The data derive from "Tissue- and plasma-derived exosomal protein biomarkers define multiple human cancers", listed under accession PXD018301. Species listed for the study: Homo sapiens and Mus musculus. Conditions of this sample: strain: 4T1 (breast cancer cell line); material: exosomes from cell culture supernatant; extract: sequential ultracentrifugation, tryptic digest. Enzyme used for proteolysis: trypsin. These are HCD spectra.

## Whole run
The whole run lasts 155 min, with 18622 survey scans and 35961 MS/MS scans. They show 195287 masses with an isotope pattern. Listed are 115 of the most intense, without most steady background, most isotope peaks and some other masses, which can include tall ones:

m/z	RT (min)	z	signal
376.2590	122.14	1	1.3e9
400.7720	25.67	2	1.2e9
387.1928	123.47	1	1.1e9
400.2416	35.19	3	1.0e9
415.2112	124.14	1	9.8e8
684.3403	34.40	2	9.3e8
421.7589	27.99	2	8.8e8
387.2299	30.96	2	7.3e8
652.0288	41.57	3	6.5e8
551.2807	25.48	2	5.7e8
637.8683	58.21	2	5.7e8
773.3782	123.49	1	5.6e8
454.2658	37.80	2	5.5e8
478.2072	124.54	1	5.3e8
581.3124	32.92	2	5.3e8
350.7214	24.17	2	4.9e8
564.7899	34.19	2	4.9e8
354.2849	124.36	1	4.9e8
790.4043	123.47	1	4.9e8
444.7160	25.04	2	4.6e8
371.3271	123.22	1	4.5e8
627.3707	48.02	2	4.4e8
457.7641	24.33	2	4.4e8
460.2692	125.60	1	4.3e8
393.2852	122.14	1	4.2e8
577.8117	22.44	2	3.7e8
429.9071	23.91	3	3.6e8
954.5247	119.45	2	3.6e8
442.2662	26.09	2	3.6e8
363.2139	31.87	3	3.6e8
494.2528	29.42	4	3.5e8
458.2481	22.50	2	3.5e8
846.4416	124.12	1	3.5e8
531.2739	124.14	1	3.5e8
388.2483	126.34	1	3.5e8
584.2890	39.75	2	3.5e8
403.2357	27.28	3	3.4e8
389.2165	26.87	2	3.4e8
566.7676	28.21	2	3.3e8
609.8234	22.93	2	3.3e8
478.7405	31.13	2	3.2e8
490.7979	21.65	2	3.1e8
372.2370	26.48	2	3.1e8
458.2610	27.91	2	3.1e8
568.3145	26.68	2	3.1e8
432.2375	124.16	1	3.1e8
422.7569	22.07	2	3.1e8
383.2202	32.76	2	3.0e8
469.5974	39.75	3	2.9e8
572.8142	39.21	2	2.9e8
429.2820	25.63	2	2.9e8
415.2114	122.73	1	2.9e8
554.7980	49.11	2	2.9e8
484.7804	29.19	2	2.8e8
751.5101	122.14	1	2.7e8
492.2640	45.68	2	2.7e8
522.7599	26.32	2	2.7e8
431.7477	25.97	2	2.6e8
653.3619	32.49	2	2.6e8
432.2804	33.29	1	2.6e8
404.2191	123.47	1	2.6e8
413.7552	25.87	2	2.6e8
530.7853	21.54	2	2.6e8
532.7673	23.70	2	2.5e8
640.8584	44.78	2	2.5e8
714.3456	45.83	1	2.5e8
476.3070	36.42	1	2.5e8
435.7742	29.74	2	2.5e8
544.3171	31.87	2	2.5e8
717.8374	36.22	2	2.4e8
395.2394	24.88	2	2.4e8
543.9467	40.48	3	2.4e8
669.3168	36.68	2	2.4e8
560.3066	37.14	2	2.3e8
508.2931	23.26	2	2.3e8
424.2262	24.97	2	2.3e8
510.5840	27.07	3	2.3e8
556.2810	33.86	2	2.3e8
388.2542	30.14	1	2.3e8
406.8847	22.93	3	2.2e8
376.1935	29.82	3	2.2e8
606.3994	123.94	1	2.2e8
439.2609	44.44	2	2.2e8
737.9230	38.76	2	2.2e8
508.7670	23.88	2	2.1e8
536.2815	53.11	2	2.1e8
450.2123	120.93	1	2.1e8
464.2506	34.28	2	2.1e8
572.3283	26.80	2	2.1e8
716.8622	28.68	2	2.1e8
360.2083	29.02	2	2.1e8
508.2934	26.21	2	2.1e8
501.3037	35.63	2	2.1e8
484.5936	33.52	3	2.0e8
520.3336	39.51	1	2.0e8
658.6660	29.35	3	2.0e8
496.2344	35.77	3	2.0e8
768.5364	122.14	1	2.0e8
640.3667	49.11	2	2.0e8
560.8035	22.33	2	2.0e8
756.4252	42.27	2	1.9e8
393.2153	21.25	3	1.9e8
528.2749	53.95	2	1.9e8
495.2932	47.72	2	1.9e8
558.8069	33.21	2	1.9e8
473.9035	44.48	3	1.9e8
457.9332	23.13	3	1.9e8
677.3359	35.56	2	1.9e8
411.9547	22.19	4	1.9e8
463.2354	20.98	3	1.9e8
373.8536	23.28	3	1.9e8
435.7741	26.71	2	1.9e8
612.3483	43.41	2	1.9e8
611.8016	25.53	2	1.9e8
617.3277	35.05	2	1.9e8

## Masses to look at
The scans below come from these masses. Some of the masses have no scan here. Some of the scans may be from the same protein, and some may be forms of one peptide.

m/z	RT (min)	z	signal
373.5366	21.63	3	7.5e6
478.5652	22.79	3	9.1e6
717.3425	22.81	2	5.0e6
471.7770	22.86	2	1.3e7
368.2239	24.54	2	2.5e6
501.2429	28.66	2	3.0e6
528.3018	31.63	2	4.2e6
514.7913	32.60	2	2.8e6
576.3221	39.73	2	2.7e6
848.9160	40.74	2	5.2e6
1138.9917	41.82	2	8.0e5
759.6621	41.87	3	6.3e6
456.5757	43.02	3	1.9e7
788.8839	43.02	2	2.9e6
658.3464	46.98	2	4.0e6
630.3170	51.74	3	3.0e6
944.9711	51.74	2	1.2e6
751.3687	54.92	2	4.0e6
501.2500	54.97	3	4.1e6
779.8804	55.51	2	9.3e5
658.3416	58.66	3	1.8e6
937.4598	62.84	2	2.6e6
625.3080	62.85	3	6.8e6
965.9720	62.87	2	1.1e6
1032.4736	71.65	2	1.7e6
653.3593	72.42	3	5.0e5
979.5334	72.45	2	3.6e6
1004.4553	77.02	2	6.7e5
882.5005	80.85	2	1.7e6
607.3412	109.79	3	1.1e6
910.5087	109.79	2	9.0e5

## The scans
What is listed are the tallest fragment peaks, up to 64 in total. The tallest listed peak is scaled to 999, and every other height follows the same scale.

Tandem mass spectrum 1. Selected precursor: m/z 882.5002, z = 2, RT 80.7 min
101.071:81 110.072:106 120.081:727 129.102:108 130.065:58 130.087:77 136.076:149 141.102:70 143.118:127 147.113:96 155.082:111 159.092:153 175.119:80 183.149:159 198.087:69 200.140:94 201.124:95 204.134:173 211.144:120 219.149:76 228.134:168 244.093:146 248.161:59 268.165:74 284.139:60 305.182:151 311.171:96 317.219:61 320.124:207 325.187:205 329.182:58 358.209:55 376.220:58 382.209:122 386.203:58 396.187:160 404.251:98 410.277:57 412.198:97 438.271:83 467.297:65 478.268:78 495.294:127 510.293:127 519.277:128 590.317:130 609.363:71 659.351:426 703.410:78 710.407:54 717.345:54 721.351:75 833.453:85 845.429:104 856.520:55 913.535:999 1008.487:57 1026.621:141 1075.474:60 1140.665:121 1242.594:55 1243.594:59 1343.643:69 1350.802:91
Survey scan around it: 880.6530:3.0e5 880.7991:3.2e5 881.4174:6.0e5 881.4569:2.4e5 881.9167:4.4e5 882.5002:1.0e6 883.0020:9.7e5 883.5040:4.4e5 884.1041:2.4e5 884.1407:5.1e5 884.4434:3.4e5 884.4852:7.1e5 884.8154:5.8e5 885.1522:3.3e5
Candidate sequences:
* EGGLGPLNIPLLAD(+57.02)VTK (0.25)
* EGGLGPLNIPLLADVTK(+57.02) (0.10)
Localization is not certain.
Peak assignments for the first candidate: 147.113 (y1), 248.161 (y2), 519.277 (y4), 590.317 (y5), 913.535 (y8), 1026.621 (y9), 1140.665 (y10), 1350.802 (y12), 244.093 (b3), 129.102 (y1-H2O), 130.087 (y1-NH3), 396.187 (b5-H2O), 721.351 (b8-NH3), 833.453 (b9-H2O), 228.134 (internal-GGL), 268.165 (internal-LGP), 325.187 (internal-PLN), 382.209 (internal-GPLN), 438.271 (internal-PLNI)

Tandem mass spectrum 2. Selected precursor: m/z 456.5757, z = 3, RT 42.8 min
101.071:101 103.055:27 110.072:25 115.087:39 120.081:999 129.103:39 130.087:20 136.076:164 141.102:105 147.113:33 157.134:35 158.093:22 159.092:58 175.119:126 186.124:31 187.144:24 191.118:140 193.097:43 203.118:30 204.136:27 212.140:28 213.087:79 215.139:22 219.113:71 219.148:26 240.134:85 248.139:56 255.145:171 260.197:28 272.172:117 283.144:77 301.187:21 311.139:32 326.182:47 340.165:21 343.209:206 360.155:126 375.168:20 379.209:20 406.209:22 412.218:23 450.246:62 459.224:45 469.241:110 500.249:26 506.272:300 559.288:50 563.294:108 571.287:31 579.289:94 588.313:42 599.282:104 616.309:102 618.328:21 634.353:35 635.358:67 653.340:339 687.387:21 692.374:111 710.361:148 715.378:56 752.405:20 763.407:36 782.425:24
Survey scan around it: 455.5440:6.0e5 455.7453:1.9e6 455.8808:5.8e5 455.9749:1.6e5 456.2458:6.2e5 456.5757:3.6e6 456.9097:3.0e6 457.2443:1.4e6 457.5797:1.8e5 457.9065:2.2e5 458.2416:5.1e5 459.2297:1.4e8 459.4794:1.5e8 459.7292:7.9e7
Candidate sequences: not identified

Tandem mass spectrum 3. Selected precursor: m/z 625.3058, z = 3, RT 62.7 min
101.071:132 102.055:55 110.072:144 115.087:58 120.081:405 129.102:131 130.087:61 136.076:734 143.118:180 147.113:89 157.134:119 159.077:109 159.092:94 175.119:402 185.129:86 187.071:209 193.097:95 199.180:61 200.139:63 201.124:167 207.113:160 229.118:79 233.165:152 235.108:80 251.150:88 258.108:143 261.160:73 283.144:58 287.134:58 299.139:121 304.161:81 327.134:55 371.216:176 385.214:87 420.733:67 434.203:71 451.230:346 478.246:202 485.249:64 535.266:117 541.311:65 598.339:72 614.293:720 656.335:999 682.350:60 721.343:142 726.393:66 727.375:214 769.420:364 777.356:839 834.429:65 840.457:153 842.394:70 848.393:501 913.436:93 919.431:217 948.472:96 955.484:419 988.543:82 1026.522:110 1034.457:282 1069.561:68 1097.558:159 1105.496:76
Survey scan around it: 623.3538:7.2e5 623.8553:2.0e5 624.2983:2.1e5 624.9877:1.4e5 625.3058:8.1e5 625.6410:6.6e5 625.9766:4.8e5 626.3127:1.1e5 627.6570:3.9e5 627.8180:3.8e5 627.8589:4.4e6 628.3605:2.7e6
Candidate sequences:
* GLRDVDIADAAYYFER (0.99)
Peak assignments: 175.119 (y1), 304.161 (y2), 451.230 (y3), 614.293 (y4), 777.356 (y5), 848.393 (y6), 919.431 (y7), 1034.457 (y8), 1105.496 (y9), 541.311 (b5), 656.335 (b6), 769.420 (b7), 385.214 (b7^2), 840.457 (b8), 420.733 (b8^2), 955.484 (b9), 478.246 (b9^2), 1026.522 (b10), 1097.558 (b11), 287.134 (y2-NH3), 434.203 (y3-NH3), 299.139 (y4-NH3^2), 143.118 (a2), 1069.561 (a11), 157.134 (internal-IA-CO), 159.077 (internal-AD-CO), 185.129 (internal-IA), 187.071 (internal-AD), 201.124 (internal-DI-CO), 207.113 (internal-AY-CO), 229.118 (internal-DI), 235.108 (internal-AY), 258.108 (internal-ADA), 327.134 (internal-YY), 102.055 (imm. E), 120.081 (imm. F), 136.076 (imm. Y)

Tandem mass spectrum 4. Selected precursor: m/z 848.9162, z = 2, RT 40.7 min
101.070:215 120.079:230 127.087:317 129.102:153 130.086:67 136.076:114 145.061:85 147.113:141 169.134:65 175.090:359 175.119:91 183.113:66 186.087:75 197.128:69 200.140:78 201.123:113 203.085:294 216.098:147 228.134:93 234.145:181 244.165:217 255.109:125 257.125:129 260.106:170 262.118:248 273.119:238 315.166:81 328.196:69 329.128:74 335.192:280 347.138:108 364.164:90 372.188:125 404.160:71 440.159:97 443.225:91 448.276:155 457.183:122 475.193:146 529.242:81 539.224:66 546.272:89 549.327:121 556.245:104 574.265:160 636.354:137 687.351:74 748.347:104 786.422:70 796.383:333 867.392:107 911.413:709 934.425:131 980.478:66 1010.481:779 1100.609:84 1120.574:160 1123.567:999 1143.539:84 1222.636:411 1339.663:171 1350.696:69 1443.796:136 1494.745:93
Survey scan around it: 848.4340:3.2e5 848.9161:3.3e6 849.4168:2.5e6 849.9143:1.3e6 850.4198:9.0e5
Candidate sequences:
* AMGSQVLVDC(+57.02)STLTSK (0.99)
Peak assignments: 147.113 (y1), 234.145 (y2), 335.192 (y3), 448.276 (y4), 549.327 (y5), 636.354 (y6), 796.383 (y7), 911.413 (y8), 1010.481 (y9), 1123.567 (y10), 1222.636 (y11), 1350.696 (y12), 1494.745 (y14), 203.085 (b2), 260.106 (b3), 347.138 (b4), 475.193 (b5), 574.265 (b6), 687.351 (b7), 786.422 (b8), 129.102 (y1-H2O), 130.086 (y1-NH3), 329.128 (b4-H2O), 457.183 (b5-H2O), 175.090 (a2), 546.272 (a6), 145.061 (internal-GS), 200.140 (internal-QV-CO), 216.098 (internal-SQ), 228.134 (internal-QV), 255.109 (internal-GSQ-H2O), 273.119 (internal-GSQ), 315.166 (internal-SQV), 372.188 (internal-GSQV), 404.160 (internal-MGSQ), 101.070 (imm. Q)

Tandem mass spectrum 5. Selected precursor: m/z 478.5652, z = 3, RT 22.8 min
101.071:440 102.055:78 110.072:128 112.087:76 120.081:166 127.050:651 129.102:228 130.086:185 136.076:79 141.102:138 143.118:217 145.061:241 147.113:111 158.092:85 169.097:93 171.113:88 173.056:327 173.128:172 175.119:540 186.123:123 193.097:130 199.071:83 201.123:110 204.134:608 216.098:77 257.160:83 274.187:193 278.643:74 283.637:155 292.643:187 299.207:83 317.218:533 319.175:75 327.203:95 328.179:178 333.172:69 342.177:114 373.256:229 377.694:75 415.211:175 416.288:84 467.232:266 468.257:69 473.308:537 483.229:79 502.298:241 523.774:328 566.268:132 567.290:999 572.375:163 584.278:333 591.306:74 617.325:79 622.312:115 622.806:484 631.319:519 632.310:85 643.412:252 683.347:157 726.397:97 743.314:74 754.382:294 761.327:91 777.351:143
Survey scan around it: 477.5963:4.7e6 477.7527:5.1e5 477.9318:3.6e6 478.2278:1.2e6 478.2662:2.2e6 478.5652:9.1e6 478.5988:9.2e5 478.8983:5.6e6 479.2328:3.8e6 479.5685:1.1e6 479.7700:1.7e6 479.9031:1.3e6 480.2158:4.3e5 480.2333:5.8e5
Candidate sequences:
* GDQSLRC(+57.02)DEVVR (0.99)
Peak assignments: 175.119 (y1), 274.187 (y2), 373.256 (y3), 502.298 (y4), 617.325 (y5), 777.351 (y6), 467.232 (y7^2), 523.774 (y8^2), 567.290 (y9^2), 631.319 (y10^2), 173.056 (b2), 158.092 (y1-NH3), 257.160 (y2-NH3), 622.312 (y10-H2O^2), 622.806 (y10-NH3^2), 145.061 (a2), 101.071 (imm. Q), 102.055 (imm. E), 112.087 (imm. R-NH3)

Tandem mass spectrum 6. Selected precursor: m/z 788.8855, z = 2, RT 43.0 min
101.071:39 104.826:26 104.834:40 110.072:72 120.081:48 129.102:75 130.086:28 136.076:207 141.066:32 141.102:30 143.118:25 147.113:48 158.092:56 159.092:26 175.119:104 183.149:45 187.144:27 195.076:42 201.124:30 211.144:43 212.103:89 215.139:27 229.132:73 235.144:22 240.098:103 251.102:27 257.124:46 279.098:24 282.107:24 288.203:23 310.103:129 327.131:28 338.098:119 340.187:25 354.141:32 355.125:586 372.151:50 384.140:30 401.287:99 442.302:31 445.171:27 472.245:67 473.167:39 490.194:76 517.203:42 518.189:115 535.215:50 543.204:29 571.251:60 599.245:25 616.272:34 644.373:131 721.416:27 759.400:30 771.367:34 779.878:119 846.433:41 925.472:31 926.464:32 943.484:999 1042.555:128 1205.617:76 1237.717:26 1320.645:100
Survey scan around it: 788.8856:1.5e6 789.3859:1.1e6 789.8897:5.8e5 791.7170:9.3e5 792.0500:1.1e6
Candidate sequences:
* (+57.02)-QADYVPSDQDLLR (0.30)
Peak assignments: 175.119 (y1), 288.203 (y2), 401.287 (y3), 644.373 (y5), 759.400 (y6), 846.433 (y7), 943.484 (y8), 472.245 (y8^2), 1042.555 (y9), 1205.617 (y10), 1320.645 (y11), 257.124 (b2), 372.151 (b3), 535.215 (b4), 925.472 (y8-H2O), 926.464 (y8-NH3), 240.098 (b2-NH3), 354.141 (b3-H2O), 355.125 (b3-NH3), 517.203 (b4-H2O), 518.189 (b4-NH3), 616.272 (b5-H2O), 158.092 (a1), 229.132 (a2), 779.878 (parent-H2O^2), 251.102 (internal-DY-CO), 279.098 (internal-DY), 543.204 (internal-PSDQD), 101.071 (imm. Q), 136.076 (imm. Y)

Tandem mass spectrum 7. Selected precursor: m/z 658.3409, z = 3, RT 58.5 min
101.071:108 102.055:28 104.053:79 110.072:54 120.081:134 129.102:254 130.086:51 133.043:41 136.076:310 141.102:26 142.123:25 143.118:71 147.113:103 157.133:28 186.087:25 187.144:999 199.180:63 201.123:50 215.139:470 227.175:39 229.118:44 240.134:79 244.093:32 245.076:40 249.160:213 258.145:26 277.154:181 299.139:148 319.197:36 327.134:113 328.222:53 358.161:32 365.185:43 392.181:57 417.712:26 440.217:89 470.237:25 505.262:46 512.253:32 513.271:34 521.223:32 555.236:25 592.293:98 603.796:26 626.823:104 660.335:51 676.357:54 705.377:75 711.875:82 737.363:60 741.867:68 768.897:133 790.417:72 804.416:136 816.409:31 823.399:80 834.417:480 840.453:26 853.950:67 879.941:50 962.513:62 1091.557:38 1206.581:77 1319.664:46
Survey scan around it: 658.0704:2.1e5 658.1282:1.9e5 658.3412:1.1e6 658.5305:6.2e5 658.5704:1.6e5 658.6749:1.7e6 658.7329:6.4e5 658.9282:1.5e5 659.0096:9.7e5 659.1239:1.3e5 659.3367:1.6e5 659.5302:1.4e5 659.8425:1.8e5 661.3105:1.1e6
Candidate sequences:
* TLIYYLDEKPPQFSMK (0.99)
Peak assignments: 147.113 (y1), 365.185 (y3), 512.253 (y4), 737.363 (y6), 834.417 (y7), 417.712 (y7^2), 962.513 (y8), 1091.557 (y9), 1206.581 (y10), 603.796 (y10^2), 1319.664 (y11), 660.335 (y11^2), 741.867 (y12^2), 823.399 (y13^2), 879.941 (y14^2), 215.139 (b2), 328.222 (b3), 129.102 (y1-H2O), 130.086 (y1-NH3), 816.409 (y7-H2O), 187.144 (a2), 199.180 (internal-LI-CO), 201.123 (internal-LD-CO), 227.175 (internal-LI), 229.118 (internal-LD), 240.134 (internal-EK-H2O), 245.076 (internal-DE), 249.160 (internal-IY-CO), 258.145 (internal-EK), 277.154 (internal-IY), 299.139 (internal-YY-CO), 327.134 (internal-YY), 358.161 (internal-LDE), 392.181 (internal-YLD), 440.217 (internal-IYY), 470.237 (internal-PPQF), 521.223 (internal-YLDE), 101.071 (imm. Q), 102.055 (imm. E), 104.053 (imm. M), 120.081 (imm. F), 136.076 (imm. Y)

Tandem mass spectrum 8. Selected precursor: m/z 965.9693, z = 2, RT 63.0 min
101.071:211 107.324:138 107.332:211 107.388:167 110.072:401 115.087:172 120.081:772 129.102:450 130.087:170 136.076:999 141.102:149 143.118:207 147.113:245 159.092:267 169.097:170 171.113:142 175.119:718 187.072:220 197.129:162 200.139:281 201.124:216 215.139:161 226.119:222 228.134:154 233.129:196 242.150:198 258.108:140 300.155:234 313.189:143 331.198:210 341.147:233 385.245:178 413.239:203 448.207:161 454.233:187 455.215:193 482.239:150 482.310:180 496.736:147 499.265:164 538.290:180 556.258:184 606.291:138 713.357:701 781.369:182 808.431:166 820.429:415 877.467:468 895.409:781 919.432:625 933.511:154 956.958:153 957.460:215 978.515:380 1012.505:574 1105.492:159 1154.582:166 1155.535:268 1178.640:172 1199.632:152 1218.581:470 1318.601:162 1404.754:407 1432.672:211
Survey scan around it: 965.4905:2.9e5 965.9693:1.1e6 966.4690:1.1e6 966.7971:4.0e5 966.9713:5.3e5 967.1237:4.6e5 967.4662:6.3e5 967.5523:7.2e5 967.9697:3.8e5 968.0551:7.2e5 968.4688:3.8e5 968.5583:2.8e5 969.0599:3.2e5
Candidate sequences:
* (+57.02)-GLRDVDIADAAYYFER (0.30)
* GLRD(+57.02)VDIADAAYYFER (0.05)
Localization is not certain.
Peak assignments for the first candidate: 175.119 (y1), 919.432 (y7), 1105.492 (y9), 1218.581 (y10), 1432.672 (y12), 228.134 (b2), 499.265 (b4), 713.357 (b6), 1012.505 (b9), 1154.582 (b11), 482.239 (b4-NH3), 808.431 (b7-H2O), 200.139 (a2), 956.958 (parent-H2O^2), 957.460 (parent-NH3^2), 258.108 (internal-ADA), 300.155 (internal-DIA), 120.081 (imm. F), 136.076 (imm. Y)

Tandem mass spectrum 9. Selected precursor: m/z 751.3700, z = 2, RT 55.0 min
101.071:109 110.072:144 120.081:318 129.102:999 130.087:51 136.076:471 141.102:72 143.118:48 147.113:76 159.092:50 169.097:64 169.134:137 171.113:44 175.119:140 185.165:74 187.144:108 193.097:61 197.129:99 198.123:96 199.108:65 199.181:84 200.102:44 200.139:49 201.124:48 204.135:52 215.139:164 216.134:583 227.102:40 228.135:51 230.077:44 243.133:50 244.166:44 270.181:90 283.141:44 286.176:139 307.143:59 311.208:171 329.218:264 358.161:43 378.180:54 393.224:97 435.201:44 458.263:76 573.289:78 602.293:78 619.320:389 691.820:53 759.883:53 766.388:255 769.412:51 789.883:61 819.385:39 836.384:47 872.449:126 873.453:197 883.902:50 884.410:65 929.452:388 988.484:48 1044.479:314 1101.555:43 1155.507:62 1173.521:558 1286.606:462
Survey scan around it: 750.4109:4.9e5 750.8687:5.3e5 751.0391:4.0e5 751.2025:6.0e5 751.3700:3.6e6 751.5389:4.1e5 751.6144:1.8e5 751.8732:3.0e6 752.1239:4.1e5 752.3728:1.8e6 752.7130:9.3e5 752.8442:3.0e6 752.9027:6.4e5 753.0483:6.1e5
Candidate sequences:
* SKIEDYFPEFAR (0.99)
Peak assignments: 175.119 (y1), 393.224 (y3), 619.320 (y5), 766.388 (y6), 929.452 (y7), 1044.479 (y8), 1173.521 (y9), 1286.606 (y10), 216.134 (b2), 329.218 (b3), 458.263 (b4), 573.289 (b5), 602.293 (y5-NH3), 1155.507 (y9-H2O), 198.123 (b2-H2O), 199.108 (b2-NH3), 311.208 (b3-H2O), 215.139 (internal-IE-CO), 227.102 (internal-PE), 243.133 (internal-IE), 358.161 (internal-IED), 120.081 (imm. F), 136.076 (imm. Y)

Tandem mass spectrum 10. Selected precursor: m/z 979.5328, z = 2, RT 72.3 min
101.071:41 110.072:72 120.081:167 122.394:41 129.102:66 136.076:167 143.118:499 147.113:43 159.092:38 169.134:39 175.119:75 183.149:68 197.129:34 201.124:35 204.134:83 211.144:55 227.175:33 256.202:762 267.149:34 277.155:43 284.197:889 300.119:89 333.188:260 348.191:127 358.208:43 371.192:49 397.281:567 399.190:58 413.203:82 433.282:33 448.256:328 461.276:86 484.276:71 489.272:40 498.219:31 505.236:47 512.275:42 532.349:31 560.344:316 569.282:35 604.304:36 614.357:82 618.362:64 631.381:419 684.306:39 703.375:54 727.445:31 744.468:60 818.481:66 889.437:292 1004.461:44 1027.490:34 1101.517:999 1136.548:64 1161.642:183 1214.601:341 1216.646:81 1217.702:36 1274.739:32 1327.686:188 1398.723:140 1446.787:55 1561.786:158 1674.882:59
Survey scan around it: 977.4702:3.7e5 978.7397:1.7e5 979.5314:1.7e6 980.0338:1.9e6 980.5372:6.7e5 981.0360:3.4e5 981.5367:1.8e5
Candidate sequences:
* LPSDVTEGEVISLGLPFGK (0.90)
Peak assignments: 147.113 (y1), 204.134 (y2), 448.256 (y4), 618.362 (y6), 818.481 (y8), 1446.787 (y14), 211.144 (b2), 413.203 (b4), 512.275 (b5), 1027.490 (b10), 129.102 (y1-H2O), 183.149 (a2), 484.276 (a5), 120.081 (imm. F)

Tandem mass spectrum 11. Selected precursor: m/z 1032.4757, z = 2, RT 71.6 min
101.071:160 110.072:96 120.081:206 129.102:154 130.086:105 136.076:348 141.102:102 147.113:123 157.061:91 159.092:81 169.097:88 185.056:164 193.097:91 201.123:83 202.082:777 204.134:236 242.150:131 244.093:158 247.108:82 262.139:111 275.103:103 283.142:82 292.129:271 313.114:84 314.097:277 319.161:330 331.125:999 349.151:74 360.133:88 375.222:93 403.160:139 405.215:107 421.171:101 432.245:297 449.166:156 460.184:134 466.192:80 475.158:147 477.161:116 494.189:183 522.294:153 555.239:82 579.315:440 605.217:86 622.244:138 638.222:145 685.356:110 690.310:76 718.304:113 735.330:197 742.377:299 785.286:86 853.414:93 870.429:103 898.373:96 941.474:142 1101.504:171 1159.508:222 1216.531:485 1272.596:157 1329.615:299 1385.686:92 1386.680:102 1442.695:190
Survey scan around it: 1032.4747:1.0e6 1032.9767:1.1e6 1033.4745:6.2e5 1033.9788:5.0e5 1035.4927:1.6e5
Candidate sequences:
* SNEYQLIDC(+57.02)AQYFLD(+57.02)K (0.70)
Peak assignments: 147.113 (y1), 319.161 (y2), 432.245 (y3), 579.315 (y4), 742.377 (y5), 870.429 (y6), 941.474 (y7), 1101.504 (y8), 1216.531 (y9), 1329.615 (y10), 1442.695 (y11), 202.082 (b2), 331.125 (b3), 494.189 (b4), 622.244 (b5), 735.330 (b6), 129.102 (y1-H2O), 130.086 (y1-NH3), 853.414 (y6-NH3), 185.056 (b2-NH3), 313.114 (b3-H2O), 314.097 (b3-NH3), 477.161 (b4-NH3), 605.217 (b5-NH3), 718.304 (b6-NH3), 466.192 (a4), 242.150 (internal-QL), 244.093 (internal-NE), 292.129 (internal-YQ), 360.133 (internal-C(+57.02)AQ), 403.160 (internal-EYQ-H2O), 405.215 (internal-YQL), 421.171 (internal-EYQ), 460.184 (internal-IDC(+57.02)A), 475.158 (internal-DC(+57.02)AQ), 101.071 (imm. Q), 120.081 (imm. F), 136.076 (imm. Y)

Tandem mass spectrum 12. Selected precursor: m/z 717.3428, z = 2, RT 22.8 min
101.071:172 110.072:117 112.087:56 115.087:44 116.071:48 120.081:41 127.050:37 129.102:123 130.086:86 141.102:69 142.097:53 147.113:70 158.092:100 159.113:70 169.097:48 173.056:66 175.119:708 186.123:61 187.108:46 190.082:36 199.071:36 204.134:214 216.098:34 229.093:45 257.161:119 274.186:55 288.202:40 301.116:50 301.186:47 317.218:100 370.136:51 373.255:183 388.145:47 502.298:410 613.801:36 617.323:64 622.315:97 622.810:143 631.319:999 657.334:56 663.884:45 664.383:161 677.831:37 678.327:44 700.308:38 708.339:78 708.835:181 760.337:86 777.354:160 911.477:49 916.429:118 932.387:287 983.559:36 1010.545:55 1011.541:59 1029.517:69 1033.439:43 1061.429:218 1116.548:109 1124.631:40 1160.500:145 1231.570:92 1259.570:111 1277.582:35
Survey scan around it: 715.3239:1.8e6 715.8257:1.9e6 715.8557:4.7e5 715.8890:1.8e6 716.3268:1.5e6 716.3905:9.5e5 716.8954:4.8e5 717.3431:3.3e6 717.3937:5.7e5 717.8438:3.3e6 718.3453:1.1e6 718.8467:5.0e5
The same neutral mass as scan 5, in a different charge state and at about the same time. The peaks in common include that scan's b2, y1, y2, y3, y4, y5, y6 and y10^2.
Candidate sequences:
* GDQSLRC(+57.02)DEVVR (0.99)
Peak assignments: 175.119 (y1), 274.186 (y2), 373.255 (y3), 502.298 (y4), 617.323 (y5), 777.354 (y6), 631.319 (y10^2), 173.056 (b2), 301.116 (b3), 388.145 (b4), 657.334 (b6), 932.387 (b8), 1061.429 (b9), 1160.500 (b10), 1259.570 (b11), 158.092 (y1-NH3), 257.161 (y2-NH3), 760.337 (y6-NH3), 916.429 (y7-NH3), 1029.517 (y8-NH3), 1116.548 (y9-NH3), 622.315 (y10-H2O^2), 622.810 (y10-NH3^2), 370.136 (b4-H2O), 1033.439 (a9), 1231.570 (a11), 708.339 (parent-H2O^2), 708.835 (parent-NH3^2), 216.098 (internal-QS), 101.071 (imm. Q), 112.087 (imm. R-NH3)

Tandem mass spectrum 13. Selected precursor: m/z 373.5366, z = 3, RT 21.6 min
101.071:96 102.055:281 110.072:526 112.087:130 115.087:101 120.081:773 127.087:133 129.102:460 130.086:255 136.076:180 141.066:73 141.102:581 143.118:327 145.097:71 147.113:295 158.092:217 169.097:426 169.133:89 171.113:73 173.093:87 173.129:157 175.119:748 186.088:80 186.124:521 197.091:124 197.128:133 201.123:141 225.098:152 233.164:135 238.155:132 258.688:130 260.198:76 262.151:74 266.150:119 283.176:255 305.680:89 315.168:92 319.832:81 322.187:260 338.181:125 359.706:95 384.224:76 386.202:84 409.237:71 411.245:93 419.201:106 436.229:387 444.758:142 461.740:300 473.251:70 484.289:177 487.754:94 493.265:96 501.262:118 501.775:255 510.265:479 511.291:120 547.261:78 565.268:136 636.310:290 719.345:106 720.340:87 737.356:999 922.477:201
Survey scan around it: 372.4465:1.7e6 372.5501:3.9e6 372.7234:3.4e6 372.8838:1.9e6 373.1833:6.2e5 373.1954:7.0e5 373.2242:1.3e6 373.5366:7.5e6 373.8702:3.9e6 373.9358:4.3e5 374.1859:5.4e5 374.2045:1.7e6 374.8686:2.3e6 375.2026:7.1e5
Candidate sequences:
* VPK(+57.02)TAENFR (0.90)
Peak assignments: 175.119 (y1), 322.187 (y2), 436.229 (y3), 565.268 (y4), 636.310 (y5), 737.356 (y6), 922.477 (y7), 461.740 (y7^2), 510.265 (y8^2), 197.128 (b2), 158.092 (y1-NH3), 419.201 (y3-NH3), 547.261 (y4-H2O), 719.345 (y6-H2O), 501.262 (y8-H2O^2), 169.133 (a2), 145.097 (internal-TA-CO), 173.093 (internal-TA), 283.176 (internal-PK(+57.02)), 384.224 (internal-PK(+57.02)T), 102.055 (imm. E), 112.087 (imm. R-NH3), 120.081 (imm. F)

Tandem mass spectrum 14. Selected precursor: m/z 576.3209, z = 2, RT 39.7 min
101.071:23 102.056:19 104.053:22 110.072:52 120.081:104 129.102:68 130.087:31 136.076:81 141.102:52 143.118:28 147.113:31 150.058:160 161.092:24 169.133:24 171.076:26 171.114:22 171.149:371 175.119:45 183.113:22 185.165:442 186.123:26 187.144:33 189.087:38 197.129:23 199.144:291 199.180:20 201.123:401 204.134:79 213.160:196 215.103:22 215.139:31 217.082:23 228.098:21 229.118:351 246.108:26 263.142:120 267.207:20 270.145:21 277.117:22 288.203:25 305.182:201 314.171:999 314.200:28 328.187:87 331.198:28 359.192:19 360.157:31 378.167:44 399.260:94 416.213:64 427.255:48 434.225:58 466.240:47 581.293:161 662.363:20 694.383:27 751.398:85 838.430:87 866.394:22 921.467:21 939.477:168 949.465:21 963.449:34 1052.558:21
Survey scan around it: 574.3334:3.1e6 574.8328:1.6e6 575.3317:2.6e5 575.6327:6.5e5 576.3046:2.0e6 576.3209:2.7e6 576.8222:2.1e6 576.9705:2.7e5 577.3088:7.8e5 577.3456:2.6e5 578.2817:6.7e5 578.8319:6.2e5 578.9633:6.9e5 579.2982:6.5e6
Candidate sequences:
* VLTSGIFETK(+57.02) (0.25)
* VLTSGIFE(+57.02)TK (0.15)
Localization is not certain.
Peak assignments for the first candidate: 204.134 (y1), 305.182 (y2), 434.225 (y3), 581.293 (y4), 694.383 (y5), 751.398 (y6), 838.430 (y7), 939.477 (y8), 1052.558 (y9), 213.160 (b2), 186.123 (y1-H2O), 416.213 (y3-H2O), 921.467 (y8-H2O), 185.165 (a2), 228.098 (internal-TSG-H2O), 246.108 (internal-TSG), 359.192 (internal-LTSG), 360.157 (internal-FET-H2O), 378.167 (internal-FET), 102.056 (imm. E), 120.081 (imm. F)

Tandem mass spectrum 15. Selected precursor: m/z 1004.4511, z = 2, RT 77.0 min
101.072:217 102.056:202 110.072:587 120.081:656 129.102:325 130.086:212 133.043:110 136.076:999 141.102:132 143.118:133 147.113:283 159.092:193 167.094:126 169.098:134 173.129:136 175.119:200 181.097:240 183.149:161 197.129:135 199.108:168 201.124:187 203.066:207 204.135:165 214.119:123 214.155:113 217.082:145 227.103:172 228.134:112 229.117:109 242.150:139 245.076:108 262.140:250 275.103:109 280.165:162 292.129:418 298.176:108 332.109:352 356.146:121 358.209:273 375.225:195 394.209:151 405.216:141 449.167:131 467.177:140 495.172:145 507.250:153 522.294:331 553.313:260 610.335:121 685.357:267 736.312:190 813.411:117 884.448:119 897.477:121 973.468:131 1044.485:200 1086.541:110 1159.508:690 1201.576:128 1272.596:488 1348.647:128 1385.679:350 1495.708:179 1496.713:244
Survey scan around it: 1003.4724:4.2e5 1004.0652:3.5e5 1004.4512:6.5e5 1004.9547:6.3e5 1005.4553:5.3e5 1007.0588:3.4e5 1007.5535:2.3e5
Candidate sequences:
* SN(+0.98)EYQLIDC(+57.02)AQYFLDK (0.98)
Peak assignments: 147.113 (y1), 262.140 (y2), 375.225 (y3), 522.294 (y4), 685.357 (y5), 813.411 (y6), 884.448 (y7), 1044.485 (y8), 1159.508 (y9), 1272.596 (y10), 1385.679 (y11), 203.066 (b2), 332.109 (b3), 495.172 (b4), 736.312 (b6), 129.102 (y1-H2O), 130.086 (y1-NH3), 1496.713 (y12-NH3), 467.177 (a4), 201.124 (internal-ID-CO), 214.155 (internal-QL-CO), 217.082 (internal-N(+0.98)E-CO), 229.117 (internal-ID), 242.150 (internal-QL), 245.076 (internal-N(+0.98)E), 292.129 (internal-YQ), 405.216 (internal-YQL), 101.072 (imm. Q), 102.056 (imm. E), 120.081 (imm. F), 133.043 (imm. C(cam)), 136.076 (imm. Y)

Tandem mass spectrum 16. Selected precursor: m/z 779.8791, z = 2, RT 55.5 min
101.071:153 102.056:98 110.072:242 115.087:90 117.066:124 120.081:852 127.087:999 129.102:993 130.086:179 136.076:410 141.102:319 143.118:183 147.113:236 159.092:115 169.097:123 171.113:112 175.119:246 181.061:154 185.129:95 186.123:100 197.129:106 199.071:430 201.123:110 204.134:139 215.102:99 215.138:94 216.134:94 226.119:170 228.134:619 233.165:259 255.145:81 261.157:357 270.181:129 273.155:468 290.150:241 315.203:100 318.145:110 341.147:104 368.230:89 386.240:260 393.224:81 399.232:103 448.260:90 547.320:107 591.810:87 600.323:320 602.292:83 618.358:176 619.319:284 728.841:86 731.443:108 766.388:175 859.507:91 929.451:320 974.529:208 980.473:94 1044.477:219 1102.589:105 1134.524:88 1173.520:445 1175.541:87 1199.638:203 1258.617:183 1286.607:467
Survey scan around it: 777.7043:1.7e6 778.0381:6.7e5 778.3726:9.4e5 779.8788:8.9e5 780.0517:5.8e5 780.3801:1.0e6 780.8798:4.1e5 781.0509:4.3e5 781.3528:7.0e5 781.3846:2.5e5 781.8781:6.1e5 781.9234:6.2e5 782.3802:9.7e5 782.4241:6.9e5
Candidate sequences:
* SK(+57.02)IEDYFPEFAR (0.45)
* (+57.02)-SKIEDYFPEFAR (0.25)
Localization is not certain.
Peak assignments for the first candidate: 175.119 (y1), 393.224 (y3), 619.319 (y5), 766.388 (y6), 929.451 (y7), 1044.477 (y8), 1173.520 (y9), 1286.607 (y10), 273.155 (b2), 386.240 (b3), 602.292 (y5-NH3), 255.145 (b2-H2O), 368.230 (b3-H2O), 102.056 (imm. E), 120.081 (imm. F), 136.076 (imm. Y)

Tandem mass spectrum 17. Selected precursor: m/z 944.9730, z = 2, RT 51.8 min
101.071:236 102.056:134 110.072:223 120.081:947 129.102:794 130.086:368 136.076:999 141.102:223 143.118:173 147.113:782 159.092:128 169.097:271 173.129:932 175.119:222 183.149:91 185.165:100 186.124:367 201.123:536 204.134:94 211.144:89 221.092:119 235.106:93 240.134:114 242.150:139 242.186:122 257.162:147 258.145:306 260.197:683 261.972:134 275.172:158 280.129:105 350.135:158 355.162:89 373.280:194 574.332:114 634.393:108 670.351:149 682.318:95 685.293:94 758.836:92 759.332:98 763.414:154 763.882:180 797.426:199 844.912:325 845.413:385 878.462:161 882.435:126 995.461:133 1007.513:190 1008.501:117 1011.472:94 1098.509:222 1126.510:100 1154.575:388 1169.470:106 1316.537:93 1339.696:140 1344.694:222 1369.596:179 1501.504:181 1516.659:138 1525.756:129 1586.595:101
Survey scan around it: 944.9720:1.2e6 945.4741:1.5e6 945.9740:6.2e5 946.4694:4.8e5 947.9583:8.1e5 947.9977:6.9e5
Candidate sequences:
* SIYGEK(+57.02)FEDENFILK (0.90)
Peak assignments: 147.113 (y1), 260.197 (y2), 373.280 (y3), 634.393 (y5), 878.462 (y7), 1007.513 (y8), 1154.575 (y9), 1339.696 (y10), 670.351 (y10^2), 1525.756 (y12), 844.912 (y13^2), 201.123 (b2), 882.435 (b7), 1011.472 (b8), 1126.510 (b9), 1369.596 (b11), 685.293 (b11^2), 1516.659 (b12), 758.836 (b12^2), 129.102 (y1-H2O), 130.086 (y1-NH3), 242.186 (y2-H2O), 173.129 (a2), 1098.509 (a9), 221.092 (internal-YG), 350.135 (internal-YGE), 102.056 (imm. E), 120.081 (imm. F), 136.076 (imm. Y), 759.332 (b12^2 M+1), 845.413 (y13^2 M+1)

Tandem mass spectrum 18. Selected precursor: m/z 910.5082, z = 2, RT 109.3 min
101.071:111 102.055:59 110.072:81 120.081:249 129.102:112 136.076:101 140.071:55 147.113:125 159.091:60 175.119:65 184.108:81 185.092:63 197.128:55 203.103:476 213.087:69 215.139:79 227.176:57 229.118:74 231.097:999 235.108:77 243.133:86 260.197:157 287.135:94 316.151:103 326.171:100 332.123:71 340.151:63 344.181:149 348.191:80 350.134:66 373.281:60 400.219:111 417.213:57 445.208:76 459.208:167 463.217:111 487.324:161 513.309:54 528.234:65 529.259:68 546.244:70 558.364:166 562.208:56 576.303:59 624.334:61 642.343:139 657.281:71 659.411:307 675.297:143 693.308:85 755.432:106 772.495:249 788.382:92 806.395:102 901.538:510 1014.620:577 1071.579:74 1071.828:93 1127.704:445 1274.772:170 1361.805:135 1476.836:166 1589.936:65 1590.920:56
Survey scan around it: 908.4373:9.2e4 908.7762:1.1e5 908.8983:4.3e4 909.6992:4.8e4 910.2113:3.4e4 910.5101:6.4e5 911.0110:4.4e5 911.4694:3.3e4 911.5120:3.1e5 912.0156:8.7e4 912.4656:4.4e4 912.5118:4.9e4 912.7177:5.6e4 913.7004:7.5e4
Candidate sequences:
* TELDSFLIEITANILK (0.99)
Peak assignments: 147.113 (y1), 260.197 (y2), 373.281 (y3), 487.324 (y4), 558.364 (y5), 659.411 (y6), 772.495 (y7), 901.538 (y8), 1014.620 (y9), 1127.704 (y10), 1274.772 (y11), 1361.805 (y12), 1476.836 (y13), 231.097 (b2), 344.181 (b3), 459.208 (b4), 546.244 (b5), 693.308 (b6), 806.395 (b7), 129.102 (y1-H2O), 213.087 (b2-H2O), 326.171 (b3-H2O), 528.234 (b5-H2O), 675.297 (b6-H2O), 788.382 (b7-H2O), 203.103 (a2), 197.128 (internal-IT-H2O), 215.139 (internal-IT), 227.176 (internal-LI), 229.118 (internal-LD), 235.108 (internal-SF), 243.133 (internal-EL), 287.135 (internal-TAN), 316.151 (internal-LDS), 332.123 (internal-DSF-H2O), 348.191 (internal-SFL), 350.134 (internal-DSF), 400.219 (internal-ITAN), 463.217 (internal-LDSF), 102.055 (imm. E), 120.081 (imm. F)

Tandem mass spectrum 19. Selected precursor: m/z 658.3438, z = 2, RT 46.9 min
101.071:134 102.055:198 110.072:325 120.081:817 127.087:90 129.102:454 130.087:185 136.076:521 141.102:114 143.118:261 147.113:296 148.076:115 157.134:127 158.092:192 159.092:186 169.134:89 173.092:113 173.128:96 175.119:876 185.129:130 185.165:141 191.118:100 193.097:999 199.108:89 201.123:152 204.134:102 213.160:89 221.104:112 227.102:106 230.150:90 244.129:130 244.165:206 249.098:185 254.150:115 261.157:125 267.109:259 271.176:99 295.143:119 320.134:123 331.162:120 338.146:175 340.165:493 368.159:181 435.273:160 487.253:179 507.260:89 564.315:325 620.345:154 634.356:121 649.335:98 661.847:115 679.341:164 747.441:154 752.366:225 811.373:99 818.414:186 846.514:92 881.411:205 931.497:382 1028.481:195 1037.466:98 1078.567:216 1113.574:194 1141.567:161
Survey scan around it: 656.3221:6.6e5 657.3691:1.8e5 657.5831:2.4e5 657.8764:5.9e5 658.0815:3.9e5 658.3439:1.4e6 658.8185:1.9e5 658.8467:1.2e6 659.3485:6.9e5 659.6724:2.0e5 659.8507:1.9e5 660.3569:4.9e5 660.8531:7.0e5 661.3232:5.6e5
Candidate sequences:
* (+57.02)-YFIRDEFLR (0.70)
Peak assignments: 175.119 (y1), 435.273 (y3), 564.315 (y4), 679.341 (y5), 368.159 (b2), 752.366 (b5), 881.411 (b6), 1028.481 (b7), 1141.567 (b8), 158.092 (y1-NH3), 271.176 (y2-NH3), 818.414 (y6-NH3), 931.497 (y7-NH3), 1078.567 (y8-NH3), 193.097 (a1), 340.165 (a2), 1113.574 (a8), 649.335 (parent-H2O^2), 102.055 (imm. E), 120.081 (imm. F), 136.076 (imm. Y)

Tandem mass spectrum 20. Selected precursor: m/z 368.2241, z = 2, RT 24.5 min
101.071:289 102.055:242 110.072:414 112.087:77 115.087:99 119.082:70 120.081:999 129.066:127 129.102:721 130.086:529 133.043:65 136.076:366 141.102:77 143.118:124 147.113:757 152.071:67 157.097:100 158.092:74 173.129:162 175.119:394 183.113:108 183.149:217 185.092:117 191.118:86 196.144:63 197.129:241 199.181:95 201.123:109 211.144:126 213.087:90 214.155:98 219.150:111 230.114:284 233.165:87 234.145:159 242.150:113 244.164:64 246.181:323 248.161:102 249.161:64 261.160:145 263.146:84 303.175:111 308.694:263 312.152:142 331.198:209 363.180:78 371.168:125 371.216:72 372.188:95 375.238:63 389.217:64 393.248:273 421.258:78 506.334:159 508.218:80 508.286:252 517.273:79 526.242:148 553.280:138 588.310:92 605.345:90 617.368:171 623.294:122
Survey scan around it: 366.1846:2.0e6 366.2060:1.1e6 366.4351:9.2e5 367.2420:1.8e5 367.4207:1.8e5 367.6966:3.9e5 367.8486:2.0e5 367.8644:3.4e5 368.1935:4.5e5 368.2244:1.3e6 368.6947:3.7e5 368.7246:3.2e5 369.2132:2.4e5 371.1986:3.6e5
Candidate sequences:
* AASIFVK (0.85)
Peak assignments: 147.113 (y1), 246.181 (y2), 393.248 (y3), 506.334 (y4), 230.114 (b3), 129.102 (y1-H2O), 130.086 (y1-NH3), 375.238 (y3-H2O), 115.087 (a2), 120.081 (imm. F)

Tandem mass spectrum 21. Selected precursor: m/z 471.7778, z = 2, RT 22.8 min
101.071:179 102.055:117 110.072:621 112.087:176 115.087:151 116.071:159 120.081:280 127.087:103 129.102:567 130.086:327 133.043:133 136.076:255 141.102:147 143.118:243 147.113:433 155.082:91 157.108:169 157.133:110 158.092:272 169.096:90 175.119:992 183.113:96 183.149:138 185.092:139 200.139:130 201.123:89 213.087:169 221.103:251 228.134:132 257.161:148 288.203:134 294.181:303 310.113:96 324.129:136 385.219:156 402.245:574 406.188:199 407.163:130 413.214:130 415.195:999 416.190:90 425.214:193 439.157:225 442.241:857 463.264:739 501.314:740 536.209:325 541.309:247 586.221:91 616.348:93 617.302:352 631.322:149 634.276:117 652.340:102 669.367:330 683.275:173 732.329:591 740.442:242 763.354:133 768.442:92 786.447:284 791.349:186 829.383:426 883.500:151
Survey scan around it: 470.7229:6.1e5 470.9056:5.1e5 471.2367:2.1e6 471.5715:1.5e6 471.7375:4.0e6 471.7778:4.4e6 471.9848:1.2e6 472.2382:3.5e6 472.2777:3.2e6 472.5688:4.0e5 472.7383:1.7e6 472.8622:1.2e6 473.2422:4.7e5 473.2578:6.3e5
Candidate sequences:
* RGLDVQVR (0.99)
Peak assignments: 175.119 (y1), 402.245 (y3), 501.314 (y4), 786.447 (y7), 442.241 (b4), 541.309 (b5), 669.367 (b6), 768.442 (b7), 157.108 (y1-H2O), 158.092 (y1-NH3), 257.161 (y2-NH3), 385.219 (y3-NH3), 425.214 (b4-NH3), 652.340 (b6-NH3), 740.442 (a7), 463.264 (parent-NH3^2), 101.071 (imm. Q), 112.087 (imm. R-NH3)

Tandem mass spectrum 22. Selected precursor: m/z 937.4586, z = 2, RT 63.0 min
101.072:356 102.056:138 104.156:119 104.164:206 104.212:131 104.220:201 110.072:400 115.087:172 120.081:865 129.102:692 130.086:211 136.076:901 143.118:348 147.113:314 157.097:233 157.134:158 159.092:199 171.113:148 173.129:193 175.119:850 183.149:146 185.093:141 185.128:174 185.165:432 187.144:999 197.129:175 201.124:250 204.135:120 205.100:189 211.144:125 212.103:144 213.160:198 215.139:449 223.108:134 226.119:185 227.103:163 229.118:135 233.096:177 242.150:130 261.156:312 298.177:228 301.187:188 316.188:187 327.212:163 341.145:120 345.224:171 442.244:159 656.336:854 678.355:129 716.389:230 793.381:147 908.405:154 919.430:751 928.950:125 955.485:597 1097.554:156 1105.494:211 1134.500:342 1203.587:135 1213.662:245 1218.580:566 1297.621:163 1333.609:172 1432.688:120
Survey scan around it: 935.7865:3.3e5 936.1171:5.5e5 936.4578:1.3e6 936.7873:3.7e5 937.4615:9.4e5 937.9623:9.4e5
Same neutral mass as scan 3, at another charge and at about the same time. Shared peaks include scan 3's b6, b9, b11, y1, y7 and y9.
Candidate sequences:
* GLRDVDIADAAYYFER (0.99)
Peak assignments: 175.119 (y1), 919.430 (y7), 1105.494 (y9), 1218.580 (y10), 1333.609 (y11), 1432.688 (y12), 171.113 (b2), 327.212 (b3), 442.244 (b4), 656.336 (b6), 955.485 (b9), 1097.554 (b11), 143.118 (a2), 928.950 (parent-NH3^2), 102.056 (imm. E), 120.081 (imm. F), 136.076 (imm. Y)

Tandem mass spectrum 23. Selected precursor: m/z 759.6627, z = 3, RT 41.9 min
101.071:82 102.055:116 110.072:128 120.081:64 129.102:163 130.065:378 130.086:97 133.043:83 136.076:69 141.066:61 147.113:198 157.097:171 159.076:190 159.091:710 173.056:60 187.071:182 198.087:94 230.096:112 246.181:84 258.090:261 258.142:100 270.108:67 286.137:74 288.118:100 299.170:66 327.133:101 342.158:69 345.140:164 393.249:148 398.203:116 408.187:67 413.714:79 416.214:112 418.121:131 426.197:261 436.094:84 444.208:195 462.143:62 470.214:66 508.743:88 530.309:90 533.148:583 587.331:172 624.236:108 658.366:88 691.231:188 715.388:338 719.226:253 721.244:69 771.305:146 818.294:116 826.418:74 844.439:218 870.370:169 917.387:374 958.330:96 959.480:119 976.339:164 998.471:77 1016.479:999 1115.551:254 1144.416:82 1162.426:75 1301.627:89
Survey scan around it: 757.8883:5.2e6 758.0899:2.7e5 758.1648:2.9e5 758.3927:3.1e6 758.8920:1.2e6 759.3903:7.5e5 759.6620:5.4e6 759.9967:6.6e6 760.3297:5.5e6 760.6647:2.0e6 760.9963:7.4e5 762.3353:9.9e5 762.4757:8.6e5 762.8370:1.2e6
Candidate sequences:
* VGTGEPC(+57.02)C(+57.02)DWVGDEGAGHFVK (0.99)
Peak assignments: 147.113 (y1), 246.181 (y2), 393.249 (y3), 530.309 (y4), 587.331 (y5), 658.366 (y6), 715.388 (y7), 844.439 (y8), 1016.479 (y10), 508.743 (y10^2), 1115.551 (y11), 1301.627 (y12), 917.387 (y16^2), 157.097 (b2), 258.142 (b3), 444.208 (b5), 1162.426 (b10), 130.086 (y1-NH3), 826.418 (y8-H2O), 413.714 (y8-H2O^2), 998.471 (y10-H2O), 426.197 (b5-H2O), 958.330 (b9-H2O), 1144.416 (b10-H2O), 129.102 (a2), 416.214 (a5), 141.066 (internal-GT-H2O), 159.076 (internal-GT), 173.056 (internal-GD), 187.071 (internal-GE), 230.096 (internal-PC(+57.02)-CO), 258.090 (internal-PC(+57.02)), 270.108 (internal-TGE-H2O), 288.118 (internal-TGE), 342.158 (internal-GHF), 345.140 (internal-GTGE), 418.121 (internal-PC(+57.02)C(+57.02)), 436.094 (internal-C(+57.02)C(+57.02)D), 462.143 (internal-C(+57.02)DW), 533.148 (internal-PC(+57.02)C(+57.02)D), 719.226 (internal-PC(+57.02)C(+57.02)DW), 818.294 (internal-PC(+57.02)C(+57.02)DWV), 102.055 (imm. E), 110.072 (imm. H), 120.081 (imm. F), 133.043 (imm. C(cam)), 159.091 (imm. W)

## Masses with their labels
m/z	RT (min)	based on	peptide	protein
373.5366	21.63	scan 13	VPK(+57.02)TAENFR	Ppia (or a close relative)
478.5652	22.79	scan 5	GDQSLRC(+57.02)DEVVR	Tacstd2
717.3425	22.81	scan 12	GDQSLRC(+57.02)DEVVR	Tacstd2
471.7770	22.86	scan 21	RGLDVQVR	Tacstd2
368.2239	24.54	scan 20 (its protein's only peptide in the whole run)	AASIFVK	Pth1r (rests on one peptide)
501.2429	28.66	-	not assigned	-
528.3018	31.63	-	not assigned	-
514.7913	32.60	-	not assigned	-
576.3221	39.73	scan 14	VLTSGIFETK(+57.02) (only a guess)	Gnas, if the peptide is right
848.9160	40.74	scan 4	AMGSQVLVDC(+57.02)STLTSK	Tacstd2
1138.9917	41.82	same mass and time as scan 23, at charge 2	VGTGEPC(+57.02)C(+57.02)DWVGDEGAGHFVK	Pgd
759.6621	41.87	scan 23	VGTGEPC(+57.02)C(+57.02)DWVGDEGAGHFVK	Pgd
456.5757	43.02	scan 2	not assigned	-
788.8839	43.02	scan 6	(+57.02)-QADYVPSDQDLLR (only a guess)	Gnas, if the peptide is right
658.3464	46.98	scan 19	(+57.02)-YFIRDEFLR (uncertain)	Gnas, if the peptide is right
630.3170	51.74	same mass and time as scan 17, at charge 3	SIYGEK(+57.02)FEDENFILK	Ppia
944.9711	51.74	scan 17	SIYGEK(+57.02)FEDENFILK	Ppia
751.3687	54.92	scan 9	SKIEDYFPEFAR	Gnas
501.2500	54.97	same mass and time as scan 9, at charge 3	SKIEDYFPEFAR	Gnas
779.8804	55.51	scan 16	SK(+57.02)IEDYFPEFAR (only a guess)	Gnas, if the peptide is right
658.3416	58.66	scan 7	TLIYYLDEKPPQFSMK	Tacstd2
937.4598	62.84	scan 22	GLRDVDIADAAYYFER	Tacstd2
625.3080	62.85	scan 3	GLRDVDIADAAYYFER	Tacstd2
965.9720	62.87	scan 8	(+57.02)-GLRDVDIADAAYYFER (only a guess)	Tacstd2, if the peptide is right
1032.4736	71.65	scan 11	SNEYQLIDC(+57.02)AQYFLD(+57.02)K (uncertain)	Gnas, if the peptide is right
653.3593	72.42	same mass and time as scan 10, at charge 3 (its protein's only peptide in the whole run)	LPSDVTEGEVISLGLPFGK	Ptbp1 (rests on one peptide)
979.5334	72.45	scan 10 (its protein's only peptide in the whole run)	LPSDVTEGEVISLGLPFGK	Ptbp1 (rests on one peptide)
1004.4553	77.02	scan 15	SN(+0.98)EYQLIDC(+57.02)AQYFLDK	Gnas
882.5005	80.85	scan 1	EGGLGPLNIPLLAD(+57.02)VTK (only a guess)	Prdx2, if the peptide is right
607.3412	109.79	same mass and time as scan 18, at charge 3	TELDSFLIEITANILK	Pgd
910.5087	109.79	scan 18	TELDSFLIEITANILK	Pgd

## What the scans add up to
- Scans 3, 4, 5, 7, 12, 21 and 22: 5 peptides of Tumor-associated calcium signal transducer 2 (Tacstd2, Q8BGV3). These scans cover residues 51-66, 133-144, 207-222, 234-241 and 250-265 of its 317 residues. Scan 8 may belong here too.
- Scans 9 and 15: 2 peptides of Guanine nucleotide-binding protein G(s) subunit alpha isoforms XLas (Gnas, Q6R0H7). These scans cover residues 905-920 and 1045-1056 of its 1133 residues. Scans 6, 11, 14, 16 and 19 may belong here too.
- Scans 13 and 17: 2 peptides of Peptidyl-prolyl cis-trans isomerase A (Ppia, P17742). These scans cover residues 29-37 and 77-91 of its 164 residues. 1 of the peptides could also come from a close relative.
- Scans 18 and 23: 2 peptides of 6-phosphogluconate dehydrogenase, decarboxylating (Pgd, Q9DCD0). These scans cover residues 164-184 and 226-241 of its 483 residues.